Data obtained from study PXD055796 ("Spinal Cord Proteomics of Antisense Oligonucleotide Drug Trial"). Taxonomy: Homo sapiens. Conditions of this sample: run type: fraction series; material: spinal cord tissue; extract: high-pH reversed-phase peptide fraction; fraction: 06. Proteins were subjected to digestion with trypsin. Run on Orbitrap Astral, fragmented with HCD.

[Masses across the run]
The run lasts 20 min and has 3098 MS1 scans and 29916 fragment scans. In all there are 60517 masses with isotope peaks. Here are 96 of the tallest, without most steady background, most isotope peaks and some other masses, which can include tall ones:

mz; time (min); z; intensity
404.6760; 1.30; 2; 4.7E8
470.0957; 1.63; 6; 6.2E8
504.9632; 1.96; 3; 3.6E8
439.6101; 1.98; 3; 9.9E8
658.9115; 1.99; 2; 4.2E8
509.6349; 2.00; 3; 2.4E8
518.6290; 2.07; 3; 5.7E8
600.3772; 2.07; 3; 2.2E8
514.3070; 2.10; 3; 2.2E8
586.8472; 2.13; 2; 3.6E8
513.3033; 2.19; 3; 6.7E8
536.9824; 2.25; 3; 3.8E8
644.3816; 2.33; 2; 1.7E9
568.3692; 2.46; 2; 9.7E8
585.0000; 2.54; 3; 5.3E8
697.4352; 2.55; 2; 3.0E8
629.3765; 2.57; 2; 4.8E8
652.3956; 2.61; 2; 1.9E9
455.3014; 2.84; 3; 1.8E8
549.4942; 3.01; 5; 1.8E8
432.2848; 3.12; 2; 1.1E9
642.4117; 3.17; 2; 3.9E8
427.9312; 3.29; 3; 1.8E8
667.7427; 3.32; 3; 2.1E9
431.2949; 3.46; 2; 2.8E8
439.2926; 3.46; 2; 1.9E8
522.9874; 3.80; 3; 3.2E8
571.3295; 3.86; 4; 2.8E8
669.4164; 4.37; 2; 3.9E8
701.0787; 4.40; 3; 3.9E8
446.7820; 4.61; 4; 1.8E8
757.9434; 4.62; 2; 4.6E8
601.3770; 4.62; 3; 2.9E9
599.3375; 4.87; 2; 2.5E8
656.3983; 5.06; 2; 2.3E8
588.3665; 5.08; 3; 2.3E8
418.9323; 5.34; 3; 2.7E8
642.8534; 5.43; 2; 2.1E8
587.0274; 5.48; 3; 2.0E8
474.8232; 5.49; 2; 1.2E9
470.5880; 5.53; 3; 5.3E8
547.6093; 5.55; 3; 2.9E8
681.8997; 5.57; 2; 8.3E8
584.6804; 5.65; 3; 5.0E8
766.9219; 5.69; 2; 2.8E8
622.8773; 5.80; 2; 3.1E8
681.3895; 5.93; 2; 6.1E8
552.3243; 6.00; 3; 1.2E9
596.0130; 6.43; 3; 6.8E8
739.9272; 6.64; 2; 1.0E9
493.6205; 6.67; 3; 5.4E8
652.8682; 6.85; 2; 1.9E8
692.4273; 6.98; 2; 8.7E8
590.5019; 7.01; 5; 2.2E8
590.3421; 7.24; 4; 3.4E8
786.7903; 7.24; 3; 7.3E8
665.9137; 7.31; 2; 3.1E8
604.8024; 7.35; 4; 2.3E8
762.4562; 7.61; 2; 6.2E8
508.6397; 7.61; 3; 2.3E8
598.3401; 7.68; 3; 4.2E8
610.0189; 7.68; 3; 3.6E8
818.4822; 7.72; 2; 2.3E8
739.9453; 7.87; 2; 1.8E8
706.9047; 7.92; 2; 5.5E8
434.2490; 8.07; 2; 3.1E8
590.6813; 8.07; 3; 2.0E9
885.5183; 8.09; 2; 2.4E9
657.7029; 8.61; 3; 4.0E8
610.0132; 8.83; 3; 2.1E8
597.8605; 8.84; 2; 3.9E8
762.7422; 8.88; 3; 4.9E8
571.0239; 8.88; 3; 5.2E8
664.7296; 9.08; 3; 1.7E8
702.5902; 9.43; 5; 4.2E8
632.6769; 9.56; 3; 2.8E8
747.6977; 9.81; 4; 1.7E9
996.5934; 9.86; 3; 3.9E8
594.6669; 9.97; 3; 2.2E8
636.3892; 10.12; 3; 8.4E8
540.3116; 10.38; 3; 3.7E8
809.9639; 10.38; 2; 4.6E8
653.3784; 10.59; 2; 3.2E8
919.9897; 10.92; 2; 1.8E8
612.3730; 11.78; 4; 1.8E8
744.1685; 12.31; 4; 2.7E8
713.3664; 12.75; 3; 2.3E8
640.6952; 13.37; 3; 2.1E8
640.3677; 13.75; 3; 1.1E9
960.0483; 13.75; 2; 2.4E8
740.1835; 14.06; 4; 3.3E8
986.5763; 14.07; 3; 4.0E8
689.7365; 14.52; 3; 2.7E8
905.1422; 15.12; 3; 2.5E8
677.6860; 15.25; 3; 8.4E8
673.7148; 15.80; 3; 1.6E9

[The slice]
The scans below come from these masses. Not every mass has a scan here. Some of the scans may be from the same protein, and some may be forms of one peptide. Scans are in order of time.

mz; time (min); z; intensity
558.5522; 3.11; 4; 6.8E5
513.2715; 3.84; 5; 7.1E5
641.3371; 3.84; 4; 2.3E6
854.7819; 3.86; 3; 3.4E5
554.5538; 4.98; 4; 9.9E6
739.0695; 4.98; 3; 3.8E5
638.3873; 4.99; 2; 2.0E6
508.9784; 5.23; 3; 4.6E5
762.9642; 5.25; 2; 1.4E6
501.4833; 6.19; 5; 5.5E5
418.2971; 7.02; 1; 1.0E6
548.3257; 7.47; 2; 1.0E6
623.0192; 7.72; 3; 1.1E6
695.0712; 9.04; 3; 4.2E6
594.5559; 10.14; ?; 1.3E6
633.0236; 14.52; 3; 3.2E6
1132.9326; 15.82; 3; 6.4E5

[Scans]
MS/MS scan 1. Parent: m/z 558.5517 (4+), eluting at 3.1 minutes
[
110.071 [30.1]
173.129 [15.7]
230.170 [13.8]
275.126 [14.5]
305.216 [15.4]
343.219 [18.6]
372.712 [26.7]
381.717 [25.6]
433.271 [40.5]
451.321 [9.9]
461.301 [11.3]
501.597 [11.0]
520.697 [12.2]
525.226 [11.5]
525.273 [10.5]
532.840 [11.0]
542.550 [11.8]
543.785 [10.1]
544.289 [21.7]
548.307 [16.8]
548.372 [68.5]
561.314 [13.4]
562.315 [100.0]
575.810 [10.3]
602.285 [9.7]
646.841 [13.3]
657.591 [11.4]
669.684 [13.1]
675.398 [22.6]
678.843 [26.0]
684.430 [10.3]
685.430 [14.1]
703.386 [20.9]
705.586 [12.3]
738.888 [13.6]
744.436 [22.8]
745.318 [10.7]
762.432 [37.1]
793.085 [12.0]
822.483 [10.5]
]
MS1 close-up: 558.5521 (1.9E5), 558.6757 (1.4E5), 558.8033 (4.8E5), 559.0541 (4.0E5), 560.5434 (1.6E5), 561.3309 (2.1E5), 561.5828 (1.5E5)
Assigned peaks: 110.071 imm(H); 275.126 internal HH; 305.216 tag ion; 343.219 y3^2+; 433.271 b1; 451.321 y1; 525.226 internal NC[Carbamidomethyl]LH; 542.550 precursor-CH4SO^4+; 548.307 y6^2+; 548.372 y2; 562.315 b2; 646.841 y8-CH4SO^2+; 675.398 b3; 678.843 y8^2+; 685.430 y3; 762.432 b4; 822.483 y4
Top hit: [TMTpro]-QEISIM[Oxidation]NC[Carbamidomethyl]LHHPK[TMTpro] 0.99
From: Myosin light chain kinase, smooth muscle (MYLK, Q15746)

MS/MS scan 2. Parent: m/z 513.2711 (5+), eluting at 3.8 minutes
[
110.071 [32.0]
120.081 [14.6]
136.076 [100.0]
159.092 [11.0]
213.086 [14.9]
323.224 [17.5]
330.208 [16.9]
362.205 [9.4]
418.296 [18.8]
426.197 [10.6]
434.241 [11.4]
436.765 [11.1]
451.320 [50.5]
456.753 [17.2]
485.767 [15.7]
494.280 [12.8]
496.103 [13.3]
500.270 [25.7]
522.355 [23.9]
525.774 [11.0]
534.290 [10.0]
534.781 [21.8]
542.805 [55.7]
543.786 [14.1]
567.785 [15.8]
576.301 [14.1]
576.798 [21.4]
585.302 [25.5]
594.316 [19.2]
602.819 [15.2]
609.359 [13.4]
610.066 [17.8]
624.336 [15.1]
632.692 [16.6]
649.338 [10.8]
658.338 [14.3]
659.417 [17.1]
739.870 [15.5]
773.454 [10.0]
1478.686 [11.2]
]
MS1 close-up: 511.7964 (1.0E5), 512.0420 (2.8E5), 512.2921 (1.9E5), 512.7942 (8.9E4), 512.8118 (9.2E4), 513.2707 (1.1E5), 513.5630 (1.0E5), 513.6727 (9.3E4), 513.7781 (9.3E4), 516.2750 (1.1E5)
Assigned peaks: 110.071 imm(H); 136.076 imm(Y); 159.092 imm(W); 213.086 internal PD; 330.208 y3^2+; 362.205 y7^3+; 418.296 b1; 426.197 internal PDVN; 436.765 y5^2+; 451.320 y1; 456.753 b5^2+; 485.767 y6-NH3^2+; 494.280 y6^2+; 500.270 b6^2+; 522.355 y2; 534.290 y7-NH3^2+; 534.781 b7-H2O^2+; 542.805 y7^2+; 543.786 b7^2+; 585.302 b8-H2O^2+; 624.336 y8^2+; 649.338 b9-H2O^2+; 658.338 b9^2+; 659.417 y3; 739.870 b10^2+; 773.454 y4
Top hit: [TMTpro]-IWGNHSSTQYPDVNHAK[TMTpro] 0.99
From: Malate dehydrogenase, cytoplasmic (MDH1, P40925)

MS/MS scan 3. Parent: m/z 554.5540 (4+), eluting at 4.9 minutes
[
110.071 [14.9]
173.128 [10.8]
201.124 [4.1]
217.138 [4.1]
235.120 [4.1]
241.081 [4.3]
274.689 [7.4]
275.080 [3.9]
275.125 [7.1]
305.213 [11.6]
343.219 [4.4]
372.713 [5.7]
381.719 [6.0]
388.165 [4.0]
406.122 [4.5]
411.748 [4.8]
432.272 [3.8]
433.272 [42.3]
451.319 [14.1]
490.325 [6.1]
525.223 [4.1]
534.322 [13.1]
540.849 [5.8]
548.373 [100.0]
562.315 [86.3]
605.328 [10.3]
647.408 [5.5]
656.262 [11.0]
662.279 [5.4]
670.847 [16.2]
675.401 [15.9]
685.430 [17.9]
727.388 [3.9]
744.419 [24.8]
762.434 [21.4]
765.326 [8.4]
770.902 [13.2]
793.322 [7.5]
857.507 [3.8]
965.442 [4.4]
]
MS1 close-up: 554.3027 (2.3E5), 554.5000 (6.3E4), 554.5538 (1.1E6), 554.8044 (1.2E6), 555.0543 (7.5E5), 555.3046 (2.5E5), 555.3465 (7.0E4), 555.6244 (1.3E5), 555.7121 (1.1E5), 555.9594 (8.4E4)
Compared with scan 1, the neutral mass is about 15.99 Da lighter. Recurring here: scan 1's b1, b2, b3, b4, y1, y2, y3 and y3^2+. Shifted by that mass, divided by the ion's charge: that scan's y8^2+ to 670.847.
Assigned peaks: 110.071 imm(H); 173.128 internal IS-CO; 201.124 internal IS; 235.120 internal HP; 274.689 y2^2+; 275.080 internal NC[Carbamidomethyl]; 275.125 internal HH; 305.213 tag ion; 343.219 y3^2+; 388.165 internal NC[Carbamidomethyl]L; 406.122 internal MNC[Carbamidomethyl]; 411.748 y4^2+; 433.272 b1; 451.319 y1; 525.223 internal NC[Carbamidomethyl]LH; 534.322 a2; 548.373 y2; 562.315 b2; 605.328 y7^2+; 647.408 a3; 670.847 y8^2+; 675.401 b3; 685.430 y3; 727.388 y9^2+; 744.419 b4-H2O; 762.434 b4; 770.902 y10^2+; 857.507 b5-H2O
Top hit: [TMTpro]-QEISIMNC[Carbamidomethyl]LHHPK[TMTpro] 0.99
From: Myosin light chain kinase, smooth muscle (MYLK, Q15746)

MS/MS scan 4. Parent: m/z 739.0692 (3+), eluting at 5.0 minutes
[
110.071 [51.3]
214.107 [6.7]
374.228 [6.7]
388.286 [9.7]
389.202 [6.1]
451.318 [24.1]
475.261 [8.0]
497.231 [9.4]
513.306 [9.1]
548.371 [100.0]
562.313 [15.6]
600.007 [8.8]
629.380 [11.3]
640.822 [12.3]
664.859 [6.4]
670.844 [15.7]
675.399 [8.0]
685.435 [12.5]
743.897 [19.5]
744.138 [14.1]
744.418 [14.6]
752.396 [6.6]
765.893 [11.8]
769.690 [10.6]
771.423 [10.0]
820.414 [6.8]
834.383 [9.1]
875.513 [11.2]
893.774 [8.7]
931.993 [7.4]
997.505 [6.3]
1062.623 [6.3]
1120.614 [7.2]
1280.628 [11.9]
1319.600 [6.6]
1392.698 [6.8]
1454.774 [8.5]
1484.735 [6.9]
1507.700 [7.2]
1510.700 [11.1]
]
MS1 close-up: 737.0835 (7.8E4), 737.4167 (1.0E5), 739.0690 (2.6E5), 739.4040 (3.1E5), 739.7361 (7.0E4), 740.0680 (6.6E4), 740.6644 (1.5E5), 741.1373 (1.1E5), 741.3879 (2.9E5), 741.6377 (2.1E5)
Same neutral mass as scan 3, at another charge and at about the same time. Recurring here: scan 3's b2, b3, y1, y2, y3 and y8^2+.
Assigned peaks: 110.071 imm(H); 451.318 y1; 548.371 y2; 562.313 b2; 670.844 y8^2+; 675.399 b3; 685.435 y3; 744.418 b4-H2O; 765.893 b10^2+; 875.513 b5; 1280.628 b8
Top hit: [TMTpro]-QEISIMNC[Carbamidomethyl]LHHPK[TMTpro] 0.99
From: Myosin light chain kinase, smooth muscle (MYLK, Q15746)

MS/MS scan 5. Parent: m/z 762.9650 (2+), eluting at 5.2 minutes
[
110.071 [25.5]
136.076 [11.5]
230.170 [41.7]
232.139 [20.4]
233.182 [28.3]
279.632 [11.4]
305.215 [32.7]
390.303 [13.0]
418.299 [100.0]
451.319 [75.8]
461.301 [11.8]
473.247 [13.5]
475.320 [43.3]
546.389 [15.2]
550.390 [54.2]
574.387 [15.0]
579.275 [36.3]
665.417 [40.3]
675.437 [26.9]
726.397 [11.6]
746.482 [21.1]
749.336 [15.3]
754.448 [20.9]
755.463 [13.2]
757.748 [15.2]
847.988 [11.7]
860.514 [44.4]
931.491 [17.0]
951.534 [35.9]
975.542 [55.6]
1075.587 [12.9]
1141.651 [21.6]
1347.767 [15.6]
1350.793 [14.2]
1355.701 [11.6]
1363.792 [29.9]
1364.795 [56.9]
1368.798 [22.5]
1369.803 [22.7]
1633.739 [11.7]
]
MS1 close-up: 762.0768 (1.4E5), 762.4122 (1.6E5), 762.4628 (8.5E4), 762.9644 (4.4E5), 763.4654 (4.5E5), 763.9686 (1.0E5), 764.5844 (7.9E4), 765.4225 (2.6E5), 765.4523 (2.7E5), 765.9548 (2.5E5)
Assigned peaks: 305.215 tag ion; 390.303 a1; 418.299 b1; 451.319 y1; 475.320 b2; 546.389 a3; 550.390 y2; 574.387 b3; 665.417 y3; 675.437 b4; 746.482 b5; 754.448 precursor-NH3^2+; 860.514 b6; 951.534 y6; 975.542 b7
Top hit: [TMTpro]-LGVTANDVK[TMTpro] 0.99
From: Malate dehydrogenase, cytoplasmic (MDH1, P40925)

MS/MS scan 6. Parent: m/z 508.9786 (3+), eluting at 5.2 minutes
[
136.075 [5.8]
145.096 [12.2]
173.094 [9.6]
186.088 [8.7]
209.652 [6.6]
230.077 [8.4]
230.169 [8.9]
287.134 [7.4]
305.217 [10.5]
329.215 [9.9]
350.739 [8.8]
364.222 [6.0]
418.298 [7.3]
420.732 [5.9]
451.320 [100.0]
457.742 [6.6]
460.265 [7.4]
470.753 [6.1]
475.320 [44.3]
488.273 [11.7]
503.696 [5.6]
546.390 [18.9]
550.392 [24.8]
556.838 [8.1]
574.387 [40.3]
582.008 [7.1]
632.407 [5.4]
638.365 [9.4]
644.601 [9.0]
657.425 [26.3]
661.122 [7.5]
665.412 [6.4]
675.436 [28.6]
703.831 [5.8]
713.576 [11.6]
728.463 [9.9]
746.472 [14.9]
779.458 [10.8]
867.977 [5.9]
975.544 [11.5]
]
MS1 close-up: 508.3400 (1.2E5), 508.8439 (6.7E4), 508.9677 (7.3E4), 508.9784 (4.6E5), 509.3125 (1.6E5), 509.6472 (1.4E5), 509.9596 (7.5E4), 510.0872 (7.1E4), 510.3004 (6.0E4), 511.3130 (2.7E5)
The same neutral mass as scan 5, in a different charge state and at about the same time. The peaks in common include scan 5's b2, b3, b4, b5, b7, y1, y2 and y3.
Assigned peaks: 145.096 internal TA-CO; 173.094 internal TA; 186.088 internal AN; 230.077 internal ND; 287.134 internal TAN; 305.217 tag ion; 418.298 b1; 451.320 y1; 475.320 b2; 546.390 a3; 550.392 y2; 574.387 b3; 657.425 b4-H2O; 665.412 y3; 675.436 b4; 728.463 b5-H2O; 746.472 b5; 779.458 y4; 975.544 b7
Top hit: [TMTpro]-LGVTANDVK[TMTpro] 0.99
From: Malate dehydrogenase, cytoplasmic (MDH1, P40925)

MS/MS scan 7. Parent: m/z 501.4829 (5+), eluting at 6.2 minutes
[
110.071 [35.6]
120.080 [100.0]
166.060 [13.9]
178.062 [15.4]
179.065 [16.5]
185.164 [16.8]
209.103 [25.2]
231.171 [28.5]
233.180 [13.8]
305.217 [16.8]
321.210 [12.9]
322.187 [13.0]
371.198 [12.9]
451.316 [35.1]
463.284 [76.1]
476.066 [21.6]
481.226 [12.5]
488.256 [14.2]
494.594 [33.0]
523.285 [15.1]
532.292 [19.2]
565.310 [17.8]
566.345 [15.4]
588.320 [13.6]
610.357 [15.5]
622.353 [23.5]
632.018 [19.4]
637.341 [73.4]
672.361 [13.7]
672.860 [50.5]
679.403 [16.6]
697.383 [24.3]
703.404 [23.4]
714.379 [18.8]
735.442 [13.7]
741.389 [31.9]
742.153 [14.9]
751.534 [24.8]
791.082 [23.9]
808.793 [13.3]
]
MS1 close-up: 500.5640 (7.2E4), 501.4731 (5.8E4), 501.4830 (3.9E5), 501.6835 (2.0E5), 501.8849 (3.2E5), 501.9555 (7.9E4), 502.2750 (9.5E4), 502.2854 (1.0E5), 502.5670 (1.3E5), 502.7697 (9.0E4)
Assigned peaks: 110.071 imm(H); 120.080 imm(F); 209.103 internal HA; 322.187 internal IHA; 451.316 y1; 463.284 b2; 494.594 y10^3+; 532.292 y11^3+; 565.310 y12^3+; 610.357 b3; 632.018 y14^3+; 637.341 y8^2+; 672.860 y9^2+; 697.383 b4; 741.389 y10^2+
Top hit: [TMTpro]-GTFSLVIHAVHEEDRGK[TMTpro] 0.98
From: Myosin light chain kinase, smooth muscle (MYLK, Q15746)

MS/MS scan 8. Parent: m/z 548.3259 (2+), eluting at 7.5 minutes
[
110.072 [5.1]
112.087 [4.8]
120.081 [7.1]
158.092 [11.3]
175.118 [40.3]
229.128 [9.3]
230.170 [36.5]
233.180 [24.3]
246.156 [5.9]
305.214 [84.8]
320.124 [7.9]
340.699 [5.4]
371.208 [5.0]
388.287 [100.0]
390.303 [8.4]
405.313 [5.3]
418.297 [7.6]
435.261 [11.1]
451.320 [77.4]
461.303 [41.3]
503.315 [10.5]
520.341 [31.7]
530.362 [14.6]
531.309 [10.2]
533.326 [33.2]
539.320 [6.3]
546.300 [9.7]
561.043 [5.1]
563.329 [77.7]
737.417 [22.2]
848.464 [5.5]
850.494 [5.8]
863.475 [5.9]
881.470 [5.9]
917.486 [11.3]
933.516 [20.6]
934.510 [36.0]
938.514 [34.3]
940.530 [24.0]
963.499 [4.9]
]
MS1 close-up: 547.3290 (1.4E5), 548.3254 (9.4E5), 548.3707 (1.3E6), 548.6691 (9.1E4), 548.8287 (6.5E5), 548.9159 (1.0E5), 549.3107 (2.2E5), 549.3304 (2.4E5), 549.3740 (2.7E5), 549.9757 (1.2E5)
Assigned peaks: 112.087 imm(R-NH3); 120.081 imm(F); 158.092 y1-NH3; 175.118 y1; 229.128 y2-NH3; 246.156 y2; 305.214 tag ion; 320.124 internal DFG; 390.303 a1; 418.297 b1; 533.326 b2; 539.320 precursor-H2O^2+; 546.300 y5-NH3; 563.329 y5; 737.417 b4; 850.494 b5
Top hit: [TMTpro]-IDFGLAR 0.65; [TMTpro]-LDFGLAR 0.35
From: Myosin light chain kinase, smooth muscle (MYLK, Q15746) (or a close relative)

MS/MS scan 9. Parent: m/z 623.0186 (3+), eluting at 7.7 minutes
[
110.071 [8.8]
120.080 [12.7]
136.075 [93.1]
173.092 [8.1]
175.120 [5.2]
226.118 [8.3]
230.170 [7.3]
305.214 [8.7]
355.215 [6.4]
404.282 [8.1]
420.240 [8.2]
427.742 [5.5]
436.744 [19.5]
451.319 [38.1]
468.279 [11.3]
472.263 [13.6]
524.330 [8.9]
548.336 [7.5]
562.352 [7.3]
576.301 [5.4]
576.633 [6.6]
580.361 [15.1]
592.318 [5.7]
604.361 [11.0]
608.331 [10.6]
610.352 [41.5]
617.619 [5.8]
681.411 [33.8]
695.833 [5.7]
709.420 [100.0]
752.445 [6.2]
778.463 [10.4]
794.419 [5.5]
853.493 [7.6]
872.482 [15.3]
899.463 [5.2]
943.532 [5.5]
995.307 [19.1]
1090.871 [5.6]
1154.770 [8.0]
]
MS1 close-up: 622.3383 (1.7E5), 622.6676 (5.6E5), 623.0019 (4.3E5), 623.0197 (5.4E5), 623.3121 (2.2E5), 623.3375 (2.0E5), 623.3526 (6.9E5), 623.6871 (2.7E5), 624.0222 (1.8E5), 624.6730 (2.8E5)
Assigned peaks: 120.080 imm(F); 136.075 imm(Y); 173.092 internal AT; 305.214 tag ion; 451.319 y1; 562.352 y2-H2O; 580.361 y2; 610.352 b3; 681.411 y3; 709.420 b4; 752.445 y4; 853.493 y5; 872.482 b5
Top hit: [TMTpro]-SFAVYAATATEK[TMTpro] 0.99
From: Pleckstrin homology domain-containing family F member 2 (PLEKHF2, Q9H8W4)

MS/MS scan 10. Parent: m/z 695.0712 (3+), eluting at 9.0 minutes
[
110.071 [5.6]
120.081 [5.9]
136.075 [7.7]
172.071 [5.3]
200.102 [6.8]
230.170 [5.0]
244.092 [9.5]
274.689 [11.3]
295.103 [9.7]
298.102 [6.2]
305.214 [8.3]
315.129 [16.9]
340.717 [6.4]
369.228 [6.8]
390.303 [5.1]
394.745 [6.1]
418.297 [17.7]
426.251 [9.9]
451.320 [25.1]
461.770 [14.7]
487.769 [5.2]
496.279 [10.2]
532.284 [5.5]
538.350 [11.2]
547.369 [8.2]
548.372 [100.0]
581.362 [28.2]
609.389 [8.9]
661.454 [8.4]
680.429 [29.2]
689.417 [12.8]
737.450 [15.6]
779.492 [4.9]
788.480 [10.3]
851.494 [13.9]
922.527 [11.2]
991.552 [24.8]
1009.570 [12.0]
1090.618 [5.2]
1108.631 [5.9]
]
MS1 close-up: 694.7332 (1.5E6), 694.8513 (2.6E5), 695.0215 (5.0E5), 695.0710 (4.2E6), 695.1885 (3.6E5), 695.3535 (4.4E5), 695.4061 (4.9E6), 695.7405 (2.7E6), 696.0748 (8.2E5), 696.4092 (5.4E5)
Assigned peaks: 136.075 imm(Y); 172.071 internal GN; 200.102 internal AQ; 244.092 internal QD; 274.689 y2^2+; 305.214 tag ion; 315.129 internal AQD; 390.303 a1; 418.297 b1; 451.320 y1; 548.372 y2; 581.362 b2; 661.454 y3; 680.429 b3; 737.450 b4; 851.494 b5; 922.527 b6; 991.552 b7-H2O; 1009.570 b7; 1090.618 b8-H2O; 1108.631 b8
Top hit: [TMTpro]-IYVGNASVAQDIPK[TMTpro] 0.99
From: Dual specificity protein phosphatase 3 (DUSP3, P51452)
Probably mixed in: [TMTpro]-VDVAVNC[Carbamidomethyl]AGIAVASK[TMTpro] (3+), giving 538.350 y2; 609.389 y3; 689.417 b4; 779.492 y5; 788.480 b5

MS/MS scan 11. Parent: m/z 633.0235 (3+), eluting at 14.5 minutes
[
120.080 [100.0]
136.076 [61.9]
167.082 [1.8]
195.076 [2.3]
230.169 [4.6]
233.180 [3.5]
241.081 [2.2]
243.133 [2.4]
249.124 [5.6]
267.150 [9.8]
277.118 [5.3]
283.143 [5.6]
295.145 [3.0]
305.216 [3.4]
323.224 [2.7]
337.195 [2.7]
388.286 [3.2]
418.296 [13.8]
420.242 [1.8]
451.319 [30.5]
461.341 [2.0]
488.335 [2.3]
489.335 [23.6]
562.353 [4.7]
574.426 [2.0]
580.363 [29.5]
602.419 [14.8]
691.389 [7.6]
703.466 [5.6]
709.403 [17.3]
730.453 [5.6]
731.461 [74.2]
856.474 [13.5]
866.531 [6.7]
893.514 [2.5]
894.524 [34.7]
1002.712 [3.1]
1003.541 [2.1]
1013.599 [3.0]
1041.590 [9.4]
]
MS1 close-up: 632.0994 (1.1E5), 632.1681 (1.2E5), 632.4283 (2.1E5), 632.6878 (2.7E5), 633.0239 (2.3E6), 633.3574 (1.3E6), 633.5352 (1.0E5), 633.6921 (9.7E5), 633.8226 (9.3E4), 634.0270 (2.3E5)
Assigned peaks: 120.080 imm(F); 136.076 imm(Y); 243.133 internal LE; 249.124 internal FE-CO; 267.150 internal FF-CO; 277.118 internal FE; 295.145 internal FF; 305.216 tag ion; 418.296 b1; 451.319 y1; 461.341 a2; 489.335 b2; 562.353 y2-H2O; 574.426 a3; 580.363 y2; 602.419 b3; 691.389 y3-H2O; 703.466 a4; 709.403 y3; 731.461 b4; 856.474 y4; 866.531 a5; 894.524 b5; 1003.541 y5; 1013.599 a6; 1041.590 b6
Top hit: [TMTpro]-LALEYFFEEK[TMTpro] 0.99
From: Copine-6 (CPNE6, O95741)

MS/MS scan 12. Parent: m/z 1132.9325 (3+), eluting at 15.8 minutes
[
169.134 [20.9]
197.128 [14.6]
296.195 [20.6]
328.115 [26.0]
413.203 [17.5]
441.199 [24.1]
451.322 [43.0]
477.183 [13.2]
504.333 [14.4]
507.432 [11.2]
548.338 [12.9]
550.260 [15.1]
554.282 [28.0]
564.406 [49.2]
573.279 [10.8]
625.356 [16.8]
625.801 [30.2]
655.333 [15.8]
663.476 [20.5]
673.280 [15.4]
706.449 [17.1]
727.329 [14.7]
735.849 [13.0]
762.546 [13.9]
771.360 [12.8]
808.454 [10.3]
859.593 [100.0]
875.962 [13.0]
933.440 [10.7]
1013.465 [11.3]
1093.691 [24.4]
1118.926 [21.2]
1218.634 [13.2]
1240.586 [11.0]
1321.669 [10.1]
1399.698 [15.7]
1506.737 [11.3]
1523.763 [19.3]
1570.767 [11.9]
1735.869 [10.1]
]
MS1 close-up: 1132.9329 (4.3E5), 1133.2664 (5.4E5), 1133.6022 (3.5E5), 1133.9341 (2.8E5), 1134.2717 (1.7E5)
Assigned peaks: 328.115 internal PDD; 441.199 internal PDDL; 451.322 y1; 554.282 internal PDDLL; 564.406 y2; 663.476 y3; 762.546 y4; 808.454 b5; 859.593 y5; 1093.691 y7; 1523.763 b13-CH4SO; 1570.767 b13-NH3
Top hit: [TMTpro]-SM[Oxidation]GVISDGNSYGVPDDLLYSFPVVIK[TMTpro] 0.90
From: Malate dehydrogenase, cytoplasmic (MDH1, P40925)

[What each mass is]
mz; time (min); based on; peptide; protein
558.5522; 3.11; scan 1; [TMTpro]-QEISIM[Oxidation]NC[Carbamidomethyl]LHHPK[TMTpro]; MYLK
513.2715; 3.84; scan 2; [TMTpro]-IWGNHSSTQYPDVNHAK[TMTpro]; MDH1
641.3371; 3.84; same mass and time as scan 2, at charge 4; [TMTpro]-IWGNHSSTQYPDVNHAK[TMTpro]; MDH1
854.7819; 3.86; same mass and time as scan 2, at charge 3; [TMTpro]-IWGNHSSTQYPDVNHAK[TMTpro]; MDH1
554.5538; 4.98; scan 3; [TMTpro]-QEISIMNC[Carbamidomethyl]LHHPK[TMTpro]; MYLK
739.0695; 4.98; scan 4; [TMTpro]-QEISIMNC[Carbamidomethyl]LHHPK[TMTpro]; MYLK
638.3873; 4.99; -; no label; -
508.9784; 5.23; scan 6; [TMTpro]-LGVTANDVK[TMTpro]; MDH1
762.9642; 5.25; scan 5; [TMTpro]-LGVTANDVK[TMTpro]; MDH1
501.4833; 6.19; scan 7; [TMTpro]-GTFSLVIHAVHEEDRGK[TMTpro]; MYLK
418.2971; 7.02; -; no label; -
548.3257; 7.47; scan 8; [TMTpro]-IDFGLAR (I or L uncertain); MYLK (or a close relative)
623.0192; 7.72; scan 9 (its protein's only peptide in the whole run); [TMTpro]-SFAVYAATATEK[TMTpro]; PLEKHF2 (rests on one peptide)
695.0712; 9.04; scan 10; [TMTpro]-IYVGNASVAQDIPK[TMTpro]; DUSP3
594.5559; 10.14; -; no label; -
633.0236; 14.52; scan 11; [TMTpro]-LALEYFFEEK[TMTpro]; CPNE6
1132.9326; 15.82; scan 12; [TMTpro]-SM[Oxidation]GVISDGNSYGVPDDLLYSFPVVIK[TMTpro]; MDH1

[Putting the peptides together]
- Scans 1, 3, 4, 7 and 8: 3 peptides of Myosin light chain kinase, smooth muscle (MYLK, Q15746). These scans cover residues 87-103, 1508-1520 and 1604-1610 of its 1914 residues. 1 of the peptides could also come from a close relative.
- Scans 2, 5, 6 and 12: 3 peptides of Malate dehydrogenase, cytoplasmic (MDH1, P40925). These scans cover residues 171-179, 183-199 and 268-293 of its 334 residues.